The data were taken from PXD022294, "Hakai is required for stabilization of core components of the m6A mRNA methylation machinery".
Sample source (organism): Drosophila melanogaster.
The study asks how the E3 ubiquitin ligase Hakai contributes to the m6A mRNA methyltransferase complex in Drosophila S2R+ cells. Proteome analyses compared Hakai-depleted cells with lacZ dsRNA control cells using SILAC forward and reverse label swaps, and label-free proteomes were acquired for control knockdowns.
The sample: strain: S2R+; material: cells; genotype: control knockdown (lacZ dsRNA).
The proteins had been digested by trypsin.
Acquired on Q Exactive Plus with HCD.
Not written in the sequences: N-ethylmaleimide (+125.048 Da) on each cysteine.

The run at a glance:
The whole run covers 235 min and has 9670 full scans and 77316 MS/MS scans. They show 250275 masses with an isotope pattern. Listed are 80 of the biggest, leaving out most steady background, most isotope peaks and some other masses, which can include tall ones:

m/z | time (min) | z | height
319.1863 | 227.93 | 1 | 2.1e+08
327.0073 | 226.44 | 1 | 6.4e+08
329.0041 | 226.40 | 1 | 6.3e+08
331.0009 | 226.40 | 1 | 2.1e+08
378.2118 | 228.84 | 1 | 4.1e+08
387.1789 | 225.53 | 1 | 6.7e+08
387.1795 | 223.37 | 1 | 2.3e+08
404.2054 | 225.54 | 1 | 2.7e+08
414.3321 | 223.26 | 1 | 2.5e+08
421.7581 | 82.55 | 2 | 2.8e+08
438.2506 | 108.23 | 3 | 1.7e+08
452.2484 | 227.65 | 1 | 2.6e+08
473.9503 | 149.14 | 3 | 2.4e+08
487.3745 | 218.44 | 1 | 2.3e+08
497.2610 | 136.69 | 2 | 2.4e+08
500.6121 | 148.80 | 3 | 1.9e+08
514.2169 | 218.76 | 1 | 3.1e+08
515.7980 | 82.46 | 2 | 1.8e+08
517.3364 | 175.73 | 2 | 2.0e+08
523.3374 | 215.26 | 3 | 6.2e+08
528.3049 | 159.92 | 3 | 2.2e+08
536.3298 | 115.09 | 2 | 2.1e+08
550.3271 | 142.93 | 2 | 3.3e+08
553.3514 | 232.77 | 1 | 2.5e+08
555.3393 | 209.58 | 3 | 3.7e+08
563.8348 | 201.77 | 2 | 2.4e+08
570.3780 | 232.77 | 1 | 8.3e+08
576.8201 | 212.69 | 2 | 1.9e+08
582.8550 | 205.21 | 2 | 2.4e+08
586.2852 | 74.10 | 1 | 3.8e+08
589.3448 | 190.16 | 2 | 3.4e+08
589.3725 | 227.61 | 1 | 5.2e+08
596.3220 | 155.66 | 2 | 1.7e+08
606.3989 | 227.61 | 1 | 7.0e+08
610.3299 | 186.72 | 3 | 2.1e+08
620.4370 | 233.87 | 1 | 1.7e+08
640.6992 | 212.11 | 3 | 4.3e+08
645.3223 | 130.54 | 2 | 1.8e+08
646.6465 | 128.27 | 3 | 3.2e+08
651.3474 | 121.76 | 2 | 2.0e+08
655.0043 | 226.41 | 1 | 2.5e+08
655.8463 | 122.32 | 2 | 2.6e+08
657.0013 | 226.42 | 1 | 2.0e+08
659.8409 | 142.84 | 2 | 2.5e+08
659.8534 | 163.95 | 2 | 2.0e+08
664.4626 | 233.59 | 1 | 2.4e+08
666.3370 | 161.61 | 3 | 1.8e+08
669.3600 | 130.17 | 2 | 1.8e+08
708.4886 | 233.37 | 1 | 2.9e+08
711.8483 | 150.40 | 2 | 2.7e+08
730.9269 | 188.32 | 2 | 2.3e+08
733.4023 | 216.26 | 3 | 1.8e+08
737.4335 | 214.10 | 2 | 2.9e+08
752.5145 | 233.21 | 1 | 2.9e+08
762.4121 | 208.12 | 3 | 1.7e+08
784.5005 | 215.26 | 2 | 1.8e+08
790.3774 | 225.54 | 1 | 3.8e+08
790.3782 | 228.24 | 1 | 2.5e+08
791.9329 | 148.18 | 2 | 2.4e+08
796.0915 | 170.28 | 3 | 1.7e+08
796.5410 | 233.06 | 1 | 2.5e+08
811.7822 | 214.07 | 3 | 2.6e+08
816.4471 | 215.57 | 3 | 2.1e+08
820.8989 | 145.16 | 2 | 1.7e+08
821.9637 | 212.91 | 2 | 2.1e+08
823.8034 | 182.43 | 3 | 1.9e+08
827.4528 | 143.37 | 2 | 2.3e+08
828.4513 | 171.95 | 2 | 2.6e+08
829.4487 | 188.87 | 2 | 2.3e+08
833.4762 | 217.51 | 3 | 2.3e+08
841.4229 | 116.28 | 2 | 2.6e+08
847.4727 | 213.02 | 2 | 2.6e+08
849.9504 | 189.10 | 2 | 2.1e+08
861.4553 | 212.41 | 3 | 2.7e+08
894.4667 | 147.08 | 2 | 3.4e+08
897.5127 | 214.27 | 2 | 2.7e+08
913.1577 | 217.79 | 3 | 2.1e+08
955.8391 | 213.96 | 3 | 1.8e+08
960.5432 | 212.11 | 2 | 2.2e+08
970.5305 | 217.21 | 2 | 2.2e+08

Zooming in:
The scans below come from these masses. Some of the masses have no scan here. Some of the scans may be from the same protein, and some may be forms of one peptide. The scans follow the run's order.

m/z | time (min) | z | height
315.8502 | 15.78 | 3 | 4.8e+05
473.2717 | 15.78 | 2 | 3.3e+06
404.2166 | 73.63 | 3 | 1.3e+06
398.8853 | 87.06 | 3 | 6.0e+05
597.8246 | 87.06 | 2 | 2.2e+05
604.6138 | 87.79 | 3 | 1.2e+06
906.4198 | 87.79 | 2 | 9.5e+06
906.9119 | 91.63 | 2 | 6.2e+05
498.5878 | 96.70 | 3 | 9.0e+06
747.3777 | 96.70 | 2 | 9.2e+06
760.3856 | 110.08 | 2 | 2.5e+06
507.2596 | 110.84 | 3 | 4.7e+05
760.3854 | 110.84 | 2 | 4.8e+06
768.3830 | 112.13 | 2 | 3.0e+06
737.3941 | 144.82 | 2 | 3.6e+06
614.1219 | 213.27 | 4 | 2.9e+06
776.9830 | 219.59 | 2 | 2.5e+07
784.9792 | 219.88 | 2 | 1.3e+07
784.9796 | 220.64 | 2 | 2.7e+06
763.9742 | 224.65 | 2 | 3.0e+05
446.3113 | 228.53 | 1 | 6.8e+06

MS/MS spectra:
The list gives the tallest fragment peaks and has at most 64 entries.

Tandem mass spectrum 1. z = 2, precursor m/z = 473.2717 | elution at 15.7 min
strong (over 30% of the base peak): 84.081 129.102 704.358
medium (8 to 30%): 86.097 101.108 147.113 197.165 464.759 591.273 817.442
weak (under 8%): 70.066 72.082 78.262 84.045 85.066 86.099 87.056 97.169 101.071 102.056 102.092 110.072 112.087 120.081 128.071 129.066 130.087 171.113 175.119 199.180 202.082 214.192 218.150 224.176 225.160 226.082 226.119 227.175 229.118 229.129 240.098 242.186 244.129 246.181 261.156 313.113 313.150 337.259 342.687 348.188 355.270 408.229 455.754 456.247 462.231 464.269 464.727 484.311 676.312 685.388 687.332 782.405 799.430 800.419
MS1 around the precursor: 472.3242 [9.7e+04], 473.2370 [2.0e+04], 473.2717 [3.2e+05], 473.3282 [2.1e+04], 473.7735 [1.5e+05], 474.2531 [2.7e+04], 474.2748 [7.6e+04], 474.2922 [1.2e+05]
Putative peptide: KLLENSNK
P(correct): 0.99
Source protein: Fatty acid synthase (FASN1, B7Z001)
Annotation:
- y1-H2O, 129.102
- immonium K-NH3, 84.081
- y6, 704.358
- prec-NH3^2+, 464.759
- y7, 817.442
- y1, 147.113
- y5, 591.273
- immonium L/I, 86.097
- a1, 101.108
- y4, 462.231
- b2-NH3, 225.160
- b2, 242.186
- y7-NH3, 800.419
- y2, 261.156
- y1-NH3, 130.087
- b3, 355.270
- y3, 348.188
- immonium E, 102.056
- immonium E-H2O, 84.045
- immonium N, 87.056
- b2-H2O, 224.176
- b7, 799.430
- y2-NH3, 244.129
- internal LL-CO, 199.180
- y6-NH3, 687.332
- internal LL, 227.175
- a2, 214.192
- internal NS, 202.082
- b6, 685.388
- prec-H2O^2+, 464.269
- b4, 484.311
- b3-H2O, 337.259
- b7-NH3, 782.405

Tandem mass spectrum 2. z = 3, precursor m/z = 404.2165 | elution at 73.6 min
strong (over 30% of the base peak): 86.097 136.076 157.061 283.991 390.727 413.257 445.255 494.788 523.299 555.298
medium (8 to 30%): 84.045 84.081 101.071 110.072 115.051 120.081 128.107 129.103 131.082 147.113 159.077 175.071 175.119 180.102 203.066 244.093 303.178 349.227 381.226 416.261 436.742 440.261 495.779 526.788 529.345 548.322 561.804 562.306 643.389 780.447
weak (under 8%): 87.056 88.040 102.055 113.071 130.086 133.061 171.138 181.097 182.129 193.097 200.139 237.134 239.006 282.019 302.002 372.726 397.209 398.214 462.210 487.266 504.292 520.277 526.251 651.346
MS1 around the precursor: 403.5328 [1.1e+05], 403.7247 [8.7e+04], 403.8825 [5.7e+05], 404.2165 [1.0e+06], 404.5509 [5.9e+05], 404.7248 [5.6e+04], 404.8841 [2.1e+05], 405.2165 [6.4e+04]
Putative peptide: SDQVHNLLQR as its M+1 isotope
P(correct): 0.90
Competing matches: TGYQGLM(ox)IRR, 0.05
Different peptides fit this precursor.
Source protein: rRNA biogenesis protein RRP5 (Rrp5, Q9VC94)
Annotation for the first candidate:
- immonium L/I, 86.097
- y6^2+, 390.727
- y8-NH3^2+, 495.779
- y1, 175.119
- y5, 643.389
- immonium Q-NH3, 84.045
- immonium H, 110.072
- b2, 203.066
- a2, 175.071
- y2, 303.178
- y6, 780.447
- immonium Q, 101.071
- y3, 416.261
- y7^2+, 440.261
- y9^2+ iso1, 562.306
- y9^2+, 561.804
- y4, 529.345
- immonium N, 87.056
- immonium D, 88.040
- y8^2+, 504.292

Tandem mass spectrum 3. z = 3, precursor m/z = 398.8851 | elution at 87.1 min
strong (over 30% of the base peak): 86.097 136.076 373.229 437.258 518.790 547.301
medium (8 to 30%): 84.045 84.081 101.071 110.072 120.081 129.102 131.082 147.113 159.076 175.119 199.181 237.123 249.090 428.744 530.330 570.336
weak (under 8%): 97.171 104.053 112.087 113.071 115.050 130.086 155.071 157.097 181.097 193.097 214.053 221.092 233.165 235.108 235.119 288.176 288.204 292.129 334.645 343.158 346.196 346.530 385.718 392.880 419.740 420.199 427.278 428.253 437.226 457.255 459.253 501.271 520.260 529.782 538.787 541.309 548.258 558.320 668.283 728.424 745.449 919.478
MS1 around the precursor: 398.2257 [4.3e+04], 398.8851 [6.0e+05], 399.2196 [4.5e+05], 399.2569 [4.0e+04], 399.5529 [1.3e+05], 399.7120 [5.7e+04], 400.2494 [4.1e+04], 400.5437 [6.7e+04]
Putative peptide: TGYQGLMIRR
P(correct): 0.99
Source protein: Fatty acid synthase (FASN1, B7Z001)
Annotation:
- y9^2+, 547.301
- y8^2+, 518.790
- immonium Y, 136.076
- y7^2+, 437.258
- immonium L/I, 86.097
- y6^2+, 373.229
- immonium Q-NH3, 84.045
- y1, 175.119
- a2, 131.082
- immonium Q, 101.071
- y7-NH3^2+, 428.744
- b2, 159.076
- internal GY-CO, 193.097
- immonium R-NH3, 112.087
- prec-H2O^3+, 392.880
- y6-NH3, 728.424
- internal YQ, 292.129
- y3-NH3, 427.278
- internal GY, 221.092
- y9-NH3^2+, 538.787
- y6, 745.449
- y8^3+ iso1, 346.530
- y4-NH3, 558.320
- immonium M, 104.053
- y8^3+, 346.196
- y4^2+, 288.176

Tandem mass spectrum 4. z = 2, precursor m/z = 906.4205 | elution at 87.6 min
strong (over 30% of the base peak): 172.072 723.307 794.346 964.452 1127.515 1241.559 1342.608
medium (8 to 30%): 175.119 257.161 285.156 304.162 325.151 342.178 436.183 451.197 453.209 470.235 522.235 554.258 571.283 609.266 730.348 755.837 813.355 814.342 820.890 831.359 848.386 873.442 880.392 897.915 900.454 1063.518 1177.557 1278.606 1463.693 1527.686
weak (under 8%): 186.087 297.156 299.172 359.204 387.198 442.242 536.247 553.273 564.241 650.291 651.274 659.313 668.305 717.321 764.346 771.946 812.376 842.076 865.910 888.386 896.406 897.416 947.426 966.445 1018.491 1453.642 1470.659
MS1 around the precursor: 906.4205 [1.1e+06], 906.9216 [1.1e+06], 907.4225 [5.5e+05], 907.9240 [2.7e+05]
Putative peptide: GNIGQTNYGLANSAM(ox)ER
P(correct): 0.99
Source protein: Fatty acid synthase (FASN1, B7Z001)
Annotation:
- y9, 964.452
- y7, 794.346
- y12, 1342.608
- y10, 1127.515
- b2, 172.072
- y11, 1241.559
- y6, 723.307
- y9-CH4SO, 900.454
- y12-CH4SO, 1278.606
- y5, 609.266
- y14, 1527.686
- y11-CH4SO, 1177.557
- b3, 285.156
- prec-NH3^2+, 897.915
- y10-CH4SO, 1063.518
- a3, 257.161
- y3, 451.197
- y4, 522.235
- b8-NH3, 831.359
- b5, 470.235
- b5-NH3, 453.209
- y7-CH4SO, 730.348
- b8, 848.386
- y1, 175.119
- b6-NH3, 554.258
- y14-CH4SO, 1463.693
- b4, 342.178
- y2, 304.162
- b4-NH3, 325.151
- b6, 571.283
- internal TNYG, 436.183
- y14-NH3^2+, 755.837
- y15^2+, 820.890
- y13, 1470.659
- internal GQ, 186.087
- prec-H2O^2+, 897.416
- internal IGQ, 299.172
- y6-CH4SO, 659.313
- y9-NH3, 947.426
- a5, 442.242
- b7-NH3, 668.305
- b9-NH3, 888.386
- y14^2+, 764.346
- y13-NH3, 1453.642
- b10, 1018.491
- y15-NH3^2+, 812.376
- y3-CH4SO, 387.198
- b6-H2O, 553.273

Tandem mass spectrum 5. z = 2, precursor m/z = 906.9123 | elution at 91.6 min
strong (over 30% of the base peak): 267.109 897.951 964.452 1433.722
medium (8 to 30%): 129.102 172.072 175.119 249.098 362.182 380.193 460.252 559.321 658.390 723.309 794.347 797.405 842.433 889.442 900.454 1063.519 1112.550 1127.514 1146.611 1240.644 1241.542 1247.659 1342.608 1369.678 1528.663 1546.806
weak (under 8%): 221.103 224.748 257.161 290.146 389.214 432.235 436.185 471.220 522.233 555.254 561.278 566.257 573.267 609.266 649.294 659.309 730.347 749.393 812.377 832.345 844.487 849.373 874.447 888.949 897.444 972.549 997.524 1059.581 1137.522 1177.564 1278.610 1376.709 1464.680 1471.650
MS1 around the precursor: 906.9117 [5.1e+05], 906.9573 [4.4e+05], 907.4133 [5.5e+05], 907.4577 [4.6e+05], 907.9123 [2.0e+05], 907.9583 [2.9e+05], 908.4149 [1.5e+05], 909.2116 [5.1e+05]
Relative to scan 4, the neutral mass is about 0.98 Da heavier. The peaks in common include that scan's y1, y4, y5, y6, y7, y9, y10 and y12. Shifted by that mass: that scan's b5 to 471.220, b8 to 849.373, y13 to 1471.650, y14 to 1528.663.
Putative peptide: GNIGQ(deam)TNYGLANSAM(ox)ER
P(correct): 0.99
Source protein: Fatty acid synthase (FASN1, B7Z001)
Annotation:
- y9, 964.452
- y7, 794.347
- y1, 175.119
- y10, 1127.514
- y12, 1342.608
- y6, 723.309
- b2, 172.072
- y9-CH4SO, 900.454
- y14, 1528.663
- y10-CH4SO, 1063.519
- y5, 609.266
- y10-H2O^2+, 555.254
- y4, 522.233
- y7-CH4SO, 730.347
- y12-CH4SO, 1278.610
- b5, 471.220
- b8, 849.373
- y14-CH4SO, 1464.680
- a3, 257.161
- b8-NH3, 832.345
- y11-CH4SO, 1177.564
- y15-H2O^2+, 812.377
- y6-CH4SO, 659.309
- y13, 1471.650
- internal TNYG, 436.185

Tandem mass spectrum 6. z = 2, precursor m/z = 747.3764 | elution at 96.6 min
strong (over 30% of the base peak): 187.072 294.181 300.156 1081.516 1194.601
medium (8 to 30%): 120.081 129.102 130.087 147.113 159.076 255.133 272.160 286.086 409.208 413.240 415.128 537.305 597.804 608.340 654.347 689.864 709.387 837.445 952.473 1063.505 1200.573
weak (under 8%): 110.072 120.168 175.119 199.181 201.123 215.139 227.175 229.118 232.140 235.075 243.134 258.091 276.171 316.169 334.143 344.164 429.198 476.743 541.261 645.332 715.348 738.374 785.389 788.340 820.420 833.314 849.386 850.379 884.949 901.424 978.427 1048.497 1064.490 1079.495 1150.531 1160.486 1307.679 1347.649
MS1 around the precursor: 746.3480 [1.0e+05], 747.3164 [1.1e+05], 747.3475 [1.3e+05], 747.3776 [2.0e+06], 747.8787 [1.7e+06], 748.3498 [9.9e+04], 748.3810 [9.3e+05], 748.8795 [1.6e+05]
Putative peptide: DALIEDQTAKDFK
P(correct): 0.99
Source protein: Fatty acid synthase (FASN1, B7Z001)
Annotation:
- b3, 300.156
- y9, 1081.516
- y2, 294.181
- b2, 187.072
- y10, 1194.601
- y10^2+, 597.804
- y8, 952.473
- b11, 1200.573
- y11^2+, 654.347
- y1-H2O, 129.102
- y1, 147.113
- b4, 413.240
- a3, 272.160
- y9-H2O, 1063.505
- y3, 409.208
- y12^2+, 689.864
- y6, 709.387
- y5, 608.340
- y4, 537.305
- y7, 837.445
- a2, 159.076
- y1-NH3, 130.087
- immonium F, 120.081
- internal LI-CO, 199.181
- prec-H2O^2+, 738.374
- y2-H2O, 276.171
- y7-NH3, 820.420
- internal LI, 227.175
- y9-NH3, 1064.490
- internal IE, 243.134
- y9^2+, 541.261
- y11, 1307.679
- b12, 1347.649
- internal IE-CO, 215.139
- y8^2+, 476.743

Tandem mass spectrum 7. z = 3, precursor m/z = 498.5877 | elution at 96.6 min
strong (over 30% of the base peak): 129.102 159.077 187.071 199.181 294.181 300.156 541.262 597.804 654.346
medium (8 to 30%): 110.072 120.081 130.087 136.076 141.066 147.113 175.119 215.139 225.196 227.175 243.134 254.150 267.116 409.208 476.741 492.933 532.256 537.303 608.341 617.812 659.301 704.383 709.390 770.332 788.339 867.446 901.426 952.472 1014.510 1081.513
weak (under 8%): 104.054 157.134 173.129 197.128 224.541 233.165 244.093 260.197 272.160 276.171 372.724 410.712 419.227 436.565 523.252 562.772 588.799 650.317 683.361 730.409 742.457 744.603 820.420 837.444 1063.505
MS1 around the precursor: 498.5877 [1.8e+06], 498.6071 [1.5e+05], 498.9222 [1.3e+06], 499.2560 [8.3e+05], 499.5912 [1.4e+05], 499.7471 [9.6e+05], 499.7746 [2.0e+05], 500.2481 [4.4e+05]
The same neutral mass as scan 6, at another charge and at about the same time. Shared peaks include that scan's y6, y7, y8, y8^2+, y9, y9^2+, y10^2+ and y11^2+.
Putative peptide: DALIEDQTAKDFK
P(correct): 0.99
Source protein: Fatty acid synthase (FASN1, B7Z001)
Annotation:
- y2, 294.181
- a2, 159.077
- y10^2+, 597.804
- b2, 187.071
- y9^2+, 541.262
- y1-H2O, 129.102
- internal LI-CO, 199.181
- y11^2+, 654.346
- b3, 300.156
- y8, 952.472
- y1, 147.113
- internal IE-CO, 215.139
- y9, 1081.513
- y9-H2O^2+, 532.256
- immonium F, 120.081
- internal IE, 243.134
- y6, 709.390
- y1-NH3, 130.087
- internal LI, 227.175
- y8^2+, 476.741
- y5, 608.341
- y4, 537.303
- y3, 409.208
- y10-H2O^2+, 588.799
- a3, 272.160
- y7^2+, 419.227
- y2-H2O, 276.171
- y7-NH3^2+, 410.712
- y7, 837.444
- y9-H2O, 1063.505
- y7-NH3, 820.420
- internal DQ, 244.093
- y11^3+, 436.565

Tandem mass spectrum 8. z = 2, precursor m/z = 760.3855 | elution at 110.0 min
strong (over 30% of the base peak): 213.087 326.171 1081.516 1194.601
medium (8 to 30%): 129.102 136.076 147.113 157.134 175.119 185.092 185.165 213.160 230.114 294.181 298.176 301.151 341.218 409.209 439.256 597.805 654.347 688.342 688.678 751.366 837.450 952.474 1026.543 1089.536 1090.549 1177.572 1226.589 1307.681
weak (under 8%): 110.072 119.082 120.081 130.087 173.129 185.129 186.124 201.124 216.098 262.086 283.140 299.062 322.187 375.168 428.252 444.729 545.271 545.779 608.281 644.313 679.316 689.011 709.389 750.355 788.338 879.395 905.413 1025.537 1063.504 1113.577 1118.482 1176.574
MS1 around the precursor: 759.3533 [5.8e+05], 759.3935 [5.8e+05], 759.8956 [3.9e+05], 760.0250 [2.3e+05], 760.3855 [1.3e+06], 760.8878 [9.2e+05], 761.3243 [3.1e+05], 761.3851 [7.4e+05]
Compared with scan 7, the neutral mass is about 26.02 Da heavier. The peaks in common include scan 7's y2, y3, y6, y7, y8, y9, y10^2+ and y11^2+. Shifted by that mass: scan 7's b2 to 213.087, b3 to 326.171.
Putative peptide: (+26)-DALIEDQTAKDFK
P(correct): 0.85
Source protein: Fatty acid synthase (FASN1, B7Z001)
Annotation:
- b2, 213.087
- b3, 326.171
- y9, 1081.516
- y10, 1194.601
- y2, 294.181
- a2, 185.092
- y1-H2O, 129.102
- a3, 298.176
- y8, 952.474
- y1, 147.113
- y10-NH3, 1177.572
- internal QT, 230.114
- y10^2+, 597.805
- b11, 1226.589
- b4, 439.256
- y11, 1307.681
- y11^2+, 654.347
- internal QTA, 301.151
- y7, 837.450
- internal AL-CO, 157.134
- y3, 409.209
- immonium F, 120.081
- y1-NH3, 130.087
- y9-H2O, 1063.504
- y6, 709.389
- internal QTA-H2O, 283.140
- internal AL, 185.129

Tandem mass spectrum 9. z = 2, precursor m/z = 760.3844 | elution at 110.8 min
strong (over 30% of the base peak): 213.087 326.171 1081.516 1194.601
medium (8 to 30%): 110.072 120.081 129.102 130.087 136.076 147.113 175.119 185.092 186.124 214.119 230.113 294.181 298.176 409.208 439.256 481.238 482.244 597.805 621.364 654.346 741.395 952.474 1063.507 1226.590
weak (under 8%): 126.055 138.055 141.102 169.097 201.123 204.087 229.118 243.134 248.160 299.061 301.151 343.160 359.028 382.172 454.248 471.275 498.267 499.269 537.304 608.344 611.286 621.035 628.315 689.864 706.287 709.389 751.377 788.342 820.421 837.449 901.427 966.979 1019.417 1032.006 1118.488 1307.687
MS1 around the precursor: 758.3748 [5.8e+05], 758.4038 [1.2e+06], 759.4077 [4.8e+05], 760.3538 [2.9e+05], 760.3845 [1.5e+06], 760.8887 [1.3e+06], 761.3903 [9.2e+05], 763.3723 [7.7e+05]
Same precursor as scan 8. Shared peaks include that scan's y6, y7, y8, y9, y10, y10^2+, y11 and y11^2+.
Putative peptide: (+26)-DALIEDQTAKDFK
P(correct): 0.85
Source protein: Fatty acid synthase (FASN1, B7Z001)
Annotation:
- b2, 213.087
- b3, 326.171
- y9, 1081.516
- y10, 1194.601
- a3, 298.176
- y2, 294.181
- a2, 185.092
- y1-H2O, 129.102
- y8, 952.474
- b11, 1226.590
- y1, 147.113
- b4, 439.256
- y10^2+, 597.805
- internal QT, 230.113
- y11^2+, 654.346
- y1-NH3, 130.087
- y9-H2O, 1063.507
- y3, 409.208
- immonium F, 120.081
- y7, 837.449
- internal QTA, 301.151
- prec-H2O^2+, 751.377
- y11, 1307.687
- y6, 709.389
- y4, 537.304
- y5, 608.344
- internal IE, 243.134
- y12^2+, 689.864
- y7-NH3, 820.421

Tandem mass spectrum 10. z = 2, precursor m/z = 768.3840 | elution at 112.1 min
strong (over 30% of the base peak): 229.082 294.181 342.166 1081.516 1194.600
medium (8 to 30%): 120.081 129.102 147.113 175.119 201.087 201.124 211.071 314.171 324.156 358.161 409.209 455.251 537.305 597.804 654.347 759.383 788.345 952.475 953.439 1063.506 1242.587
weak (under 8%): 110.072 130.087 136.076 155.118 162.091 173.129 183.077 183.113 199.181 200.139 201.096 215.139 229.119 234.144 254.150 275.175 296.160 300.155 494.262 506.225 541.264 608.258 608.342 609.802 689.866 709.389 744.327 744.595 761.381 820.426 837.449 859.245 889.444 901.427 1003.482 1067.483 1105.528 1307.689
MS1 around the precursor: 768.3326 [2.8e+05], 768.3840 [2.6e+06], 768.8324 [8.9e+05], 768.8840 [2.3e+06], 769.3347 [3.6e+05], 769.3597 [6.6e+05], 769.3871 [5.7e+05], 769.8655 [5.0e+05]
Relative to scan 7, the neutral mass is about 42.01 Da heavier. The peaks in common include scan 7's y5, y6, y7, y8, y9, y9^2+, y10^2+ and y11^2+. Shifted by that mass: scan 7's b2 to 229.082, b3 to 342.166.
Putative peptide: (ac)-DALIEDQTAKDFK
P(correct): 0.80
Source protein: Fatty acid synthase (FASN1, B7Z001), if the peptide is right
Annotation:
- b2, 229.082
- b3, 342.166
- y9, 1081.516
- y10, 1194.600
- y2, 294.181
- a2, 201.087
- y8, 952.475
- a3, 314.171
- y10^2+, 597.804
- y1-H2O, 129.102
- prec-H2O^2+, 759.383
- y1, 147.113
- b11, 1242.587
- b4, 455.251
- internal IED, 358.161
- b2-H2O, 211.071
- y9-H2O, 1063.506
- y3, 409.209
- b3-H2O, 324.156
- y11^2+, 654.347
- immonium F, 120.081
- y4, 537.305
- y12^2+, 689.866
- y7-NH3, 820.426
- y1-NH3, 130.087
- y5, 608.342
- y7, 837.449
- y11, 1307.689
- y6, 709.389
- y9^2+, 541.264
- internal AK, 200.139

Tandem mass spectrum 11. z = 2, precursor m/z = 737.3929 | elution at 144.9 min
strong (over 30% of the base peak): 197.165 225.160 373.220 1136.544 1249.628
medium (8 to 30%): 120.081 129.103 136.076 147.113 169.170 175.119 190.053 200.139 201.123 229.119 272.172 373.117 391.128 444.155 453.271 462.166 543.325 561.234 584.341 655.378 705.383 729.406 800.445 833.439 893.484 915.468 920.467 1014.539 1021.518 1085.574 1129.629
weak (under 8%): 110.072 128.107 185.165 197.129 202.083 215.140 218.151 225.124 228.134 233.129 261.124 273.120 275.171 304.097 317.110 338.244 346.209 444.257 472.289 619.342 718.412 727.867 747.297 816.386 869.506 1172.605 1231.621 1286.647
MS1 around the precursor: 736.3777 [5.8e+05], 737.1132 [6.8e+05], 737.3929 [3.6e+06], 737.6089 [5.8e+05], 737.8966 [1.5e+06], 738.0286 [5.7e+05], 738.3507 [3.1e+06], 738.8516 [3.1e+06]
Putative peptide: (+26)-VVIDTSDVTTAAGAK
P(correct): 0.75
Source protein: Fatty acid synthase (FASN1, B7Z001), if the peptide is right
Annotation:
- a2, 197.165
- b2, 225.160
- y13, 1249.628
- y12, 1136.544
- y1-H2O, 129.103
- y10, 920.467
- y11, 1021.518
- y1, 147.113
- internal ID, 229.119
- y2-NH3, 201.123
- y9, 833.439
- b4, 453.271
- y2-H2O, 200.139
- b3, 338.244
- y13-H2O, 1231.621
- y7, 619.342
- y3, 275.171
- y8, 718.412
- y2, 218.151
- y4, 346.209

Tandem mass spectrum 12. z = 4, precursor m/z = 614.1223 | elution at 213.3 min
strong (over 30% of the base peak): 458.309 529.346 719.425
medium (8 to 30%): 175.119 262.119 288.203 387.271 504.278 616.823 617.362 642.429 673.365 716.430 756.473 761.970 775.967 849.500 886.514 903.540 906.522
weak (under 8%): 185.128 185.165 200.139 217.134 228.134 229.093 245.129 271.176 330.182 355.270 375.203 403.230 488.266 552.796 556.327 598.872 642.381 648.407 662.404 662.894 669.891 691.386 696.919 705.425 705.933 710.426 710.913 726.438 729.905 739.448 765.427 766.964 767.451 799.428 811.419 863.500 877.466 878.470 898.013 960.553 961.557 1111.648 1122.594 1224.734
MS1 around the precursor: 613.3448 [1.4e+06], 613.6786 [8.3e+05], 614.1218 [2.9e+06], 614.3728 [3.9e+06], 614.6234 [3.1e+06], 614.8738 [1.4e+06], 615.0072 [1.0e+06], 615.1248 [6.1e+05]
Putative peptide: KLLENSNKLALVGGIFNLAAVLR
P(correct): 0.99
Source protein: Fatty acid synthase (FASN1, B7Z001)
Annotation:
- y5, 529.346
- y4, 458.309
- b14^2+, 719.425
- y7, 756.473
- b15^2+, 775.967
- b17^2+, 906.522
- y2, 288.203
- y6, 642.429
- y3, 387.271
- y1, 175.119
- internal FN, 262.119
- y8, 903.540
- y8-NH3, 886.514
- b16^2+, 849.500
- internal LA, 185.128
- y2-NH3, 271.176
- y7-NH3, 739.448
- internal NL, 228.134
- b10^2+, 556.327
- b12^2+, 662.404
- b14-NH3^2+, 710.913
- b3, 355.270
- internal NL-CO, 200.139
- b17-NH3^2+, 898.013
- b10, 1111.648
- b15-NH3^2+, 767.451
- b7, 799.428
- b15-H2O^2+, 766.964
- internal IFN, 375.203
- b11, 1224.734
- b18^3+, 642.381
- b14-H2O^2+, 710.426

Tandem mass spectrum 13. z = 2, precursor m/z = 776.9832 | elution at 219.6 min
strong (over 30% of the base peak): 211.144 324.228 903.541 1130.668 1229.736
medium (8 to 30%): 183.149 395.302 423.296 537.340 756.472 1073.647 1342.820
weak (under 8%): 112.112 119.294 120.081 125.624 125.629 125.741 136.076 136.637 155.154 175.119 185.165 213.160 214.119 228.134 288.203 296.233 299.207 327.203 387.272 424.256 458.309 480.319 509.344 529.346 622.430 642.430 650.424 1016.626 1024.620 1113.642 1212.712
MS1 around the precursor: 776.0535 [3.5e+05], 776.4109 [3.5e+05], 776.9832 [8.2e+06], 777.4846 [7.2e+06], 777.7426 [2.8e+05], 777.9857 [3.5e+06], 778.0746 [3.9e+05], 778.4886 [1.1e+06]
Relative to scan 12, this peptide measures about 900.51 Da lighter. The peaks in common include that scan's y1, y2, y3, y4, y5, y6, y7 and y8. Moved by the same mass: scan 12's b10 to 211.144 (b2 here), b11 to 324.228 (b3 here).
Putative peptide: (+26)-LALVGGIFNLAAVLR
P(correct): 0.90
Source protein: Fatty acid synthase (FASN1, B7Z001)
Annotation:
- b2, 211.144
- y11, 1130.668
- b3, 324.228
- y8, 903.541
- y12, 1229.736
- a2, 183.149
- y10, 1073.647
- b6, 537.340
- y13, 1342.820
- b4, 423.296
- y7, 756.472
- a4, 395.302
- y9, 1016.626
- y5, 529.346
- b5, 480.319
- y4, 458.309
- a1, 112.112
- y1, 175.119
- y2, 288.203
- a3, 296.233
- y6, 642.430
- b7, 650.424
- internal LV-CO, 185.165
- y3, 387.272
- internal LVGG, 327.203
- b10, 1024.620
- immonium F, 120.081
- a7, 622.430
- a6, 509.344
- internal LV, 213.160
- y11-NH3, 1113.642
- y12-NH3, 1212.712
- internal NL, 228.134
- internal VGG, 214.119

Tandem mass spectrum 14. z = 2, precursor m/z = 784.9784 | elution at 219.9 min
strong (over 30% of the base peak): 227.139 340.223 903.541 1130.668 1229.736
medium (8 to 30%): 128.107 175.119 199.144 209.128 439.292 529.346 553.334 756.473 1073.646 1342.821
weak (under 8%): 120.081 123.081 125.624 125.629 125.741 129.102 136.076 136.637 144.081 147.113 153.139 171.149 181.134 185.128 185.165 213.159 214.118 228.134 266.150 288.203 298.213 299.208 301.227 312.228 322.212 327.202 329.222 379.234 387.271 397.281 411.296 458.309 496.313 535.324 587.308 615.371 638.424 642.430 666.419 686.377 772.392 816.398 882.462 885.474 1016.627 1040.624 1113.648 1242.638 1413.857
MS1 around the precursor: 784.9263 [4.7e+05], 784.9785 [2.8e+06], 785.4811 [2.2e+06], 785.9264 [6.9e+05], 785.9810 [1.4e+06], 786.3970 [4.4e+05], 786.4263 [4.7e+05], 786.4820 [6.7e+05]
Compared with scan 13, this peptide measures about 15.99 Da heavier. The peaks in common include scan 13's y6, y7, y8, y9, y10, y11, y12 and y13. Shifted by that mass: scan 13's b2 to 227.139, b3 to 340.223, b4 to 439.292, b5 to 496.313, b6 to 553.334.
Putative peptide: (ac)-LALVGGIFNLAAVLR
P(correct): 0.85
Source protein: Fatty acid synthase (FASN1, B7Z001)
Annotation:
- y11, 1130.668
- b2, 227.139
- b3, 340.223
- y8, 903.541
- y12, 1229.736
- y10, 1073.646
- a2, 199.144
- b6, 553.334
- a1, 128.107
- b2-H2O, 209.128
- y7, 756.473
- b4, 439.292
- y5, 529.346
- y13, 1342.821
- y1, 175.119
- a3, 312.228
- y2, 288.203
- y9, 1016.627
- y4, 458.309
- b3-H2O, 322.212
- y6, 642.430
- y3, 387.271
- b6-H2O, 535.324
- internal LV-CO, 185.165
- immonium F, 120.081
- internal AL, 185.128
- b7, 666.419
- b5, 496.313
- a4, 411.296
- internal LV, 213.159
- a7, 638.424
- internal NL, 228.134
- y11-NH3, 1113.648
- internal LVGG, 327.202
- internal VGG, 214.118
- y12^2+, 615.371
- y14, 1413.857

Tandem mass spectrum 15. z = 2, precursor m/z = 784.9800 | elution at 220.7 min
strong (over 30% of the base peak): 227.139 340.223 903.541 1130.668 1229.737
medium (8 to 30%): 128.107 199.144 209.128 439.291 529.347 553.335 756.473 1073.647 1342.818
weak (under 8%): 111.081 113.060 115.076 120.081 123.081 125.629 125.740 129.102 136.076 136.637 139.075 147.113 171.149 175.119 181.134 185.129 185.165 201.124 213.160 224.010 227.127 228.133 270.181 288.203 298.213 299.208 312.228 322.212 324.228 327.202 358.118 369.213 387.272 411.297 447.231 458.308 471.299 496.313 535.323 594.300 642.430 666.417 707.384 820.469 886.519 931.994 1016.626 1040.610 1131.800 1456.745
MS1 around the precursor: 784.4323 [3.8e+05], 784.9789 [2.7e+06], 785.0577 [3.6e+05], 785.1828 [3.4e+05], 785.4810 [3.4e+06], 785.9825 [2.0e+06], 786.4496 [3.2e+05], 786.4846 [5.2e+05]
The same precursor as scan 14. Shared peaks include that scan's y6, y7, y8, y9, y10, y11, y12 and y13.
Putative peptide: (ac)-LALVGGIFNLAAVLR
P(correct): 0.85
Source protein: Fatty acid synthase (FASN1, B7Z001)
Annotation:
- y11, 1130.668
- b2, 227.139
- b3, 340.223
- y12, 1229.737
- y8, 903.541
- y10, 1073.647
- a2, 199.144
- b6, 553.335
- y7, 756.473
- a1, 128.107
- b4, 439.291
- y13, 1342.818
- b2-H2O, 209.128
- y5, 529.347
- a3, 312.228
- y9, 1016.626
- y1, 175.119
- y2, 288.203
- y4, 458.308
- b3-H2O, 322.212
- y3, 387.272
- internal LV-CO, 185.165
- y6, 642.430
- immonium F, 120.081
- b5, 496.313
- a4, 411.297
- internal LV, 213.160
- internal AL, 185.129
- internal LVGG, 327.202
- b6-H2O, 535.323
- internal LVG, 270.181
- b10, 1040.610
- b7, 666.417
- internal NL, 228.133
- y8-NH3, 886.519

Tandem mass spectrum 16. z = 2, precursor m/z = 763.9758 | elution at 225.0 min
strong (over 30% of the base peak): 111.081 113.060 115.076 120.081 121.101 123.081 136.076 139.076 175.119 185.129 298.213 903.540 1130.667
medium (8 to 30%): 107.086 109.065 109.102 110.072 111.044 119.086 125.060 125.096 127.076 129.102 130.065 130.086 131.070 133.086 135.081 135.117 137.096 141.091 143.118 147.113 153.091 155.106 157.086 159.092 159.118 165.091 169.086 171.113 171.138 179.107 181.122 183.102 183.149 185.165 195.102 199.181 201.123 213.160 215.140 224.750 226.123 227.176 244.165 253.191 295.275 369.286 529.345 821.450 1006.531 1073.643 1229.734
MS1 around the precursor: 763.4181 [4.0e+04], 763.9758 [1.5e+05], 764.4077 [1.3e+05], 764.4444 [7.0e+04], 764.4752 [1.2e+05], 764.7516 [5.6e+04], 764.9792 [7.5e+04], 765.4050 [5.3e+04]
Relative to scan 13, the neutral mass is about 26.01 Da lighter. Shared peaks include scan 13's y1, y5, y8, y10, y11 and y12. Moved by the same mass: scan 13's b2 to 185.129, b3 to 298.213.
Putative peptide: LALVGGIFNLAAVLR
P(correct): 0.99
Source protein: Fatty acid synthase (FASN1, B7Z001)
Annotation:
- y11, 1130.667
- immonium F, 120.081
- y8, 903.540
- b3, 298.213
- b2, 185.129
- y1, 175.119
- y10, 1073.643
- y12, 1229.734
- y5, 529.345

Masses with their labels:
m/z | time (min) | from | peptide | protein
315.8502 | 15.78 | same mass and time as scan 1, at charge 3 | KLLENSNK | FASN1
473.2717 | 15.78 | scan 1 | KLLENSNK | FASN1
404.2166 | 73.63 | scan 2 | SDQVHNLLQR as its M+1 isotope | Rrp5
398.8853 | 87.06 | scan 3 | TGYQGLMIRR | FASN1
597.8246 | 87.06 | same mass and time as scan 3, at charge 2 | TGYQGLMIRR | FASN1
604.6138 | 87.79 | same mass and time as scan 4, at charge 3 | GNIGQTNYGLANSAM(ox)ER | FASN1
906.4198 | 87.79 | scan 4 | GNIGQTNYGLANSAM(ox)ER | FASN1
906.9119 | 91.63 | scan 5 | GNIGQ(deam)TNYGLANSAM(ox)ER | FASN1
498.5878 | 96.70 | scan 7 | DALIEDQTAKDFK | FASN1
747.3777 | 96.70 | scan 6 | DALIEDQTAKDFK | FASN1
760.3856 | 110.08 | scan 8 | (+26)-DALIEDQTAKDFK | FASN1
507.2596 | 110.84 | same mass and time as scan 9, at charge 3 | (+26)-DALIEDQTAKDFK | FASN1
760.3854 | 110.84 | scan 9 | (+26)-DALIEDQTAKDFK | FASN1
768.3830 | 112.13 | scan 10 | (ac)-DALIEDQTAKDFK (uncertain) | FASN1, if the peptide is right
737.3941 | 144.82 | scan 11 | (+26)-VVIDTSDVTTAAGAK (uncertain) | FASN1, if the peptide is right
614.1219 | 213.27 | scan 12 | KLLENSNKLALVGGIFNLAAVLR | FASN1
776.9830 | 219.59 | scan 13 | (+26)-LALVGGIFNLAAVLR | FASN1
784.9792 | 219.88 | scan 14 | (ac)-LALVGGIFNLAAVLR | FASN1
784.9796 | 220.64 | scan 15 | (ac)-LALVGGIFNLAAVLR | FASN1
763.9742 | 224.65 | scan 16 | LALVGGIFNLAAVLR | FASN1
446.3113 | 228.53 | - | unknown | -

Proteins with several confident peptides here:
- Scans 1, 3, 4, 5, 6, 7, 8, 9, 12, 13, 14, 15 and 16: 6 peptides of Fatty acid synthase (FASN1, B7Z001). These scans cover residues 1951-1960, 1983-2018 and 2056-2072 of its 2540 residues. Scans 10 and 11 may belong here too.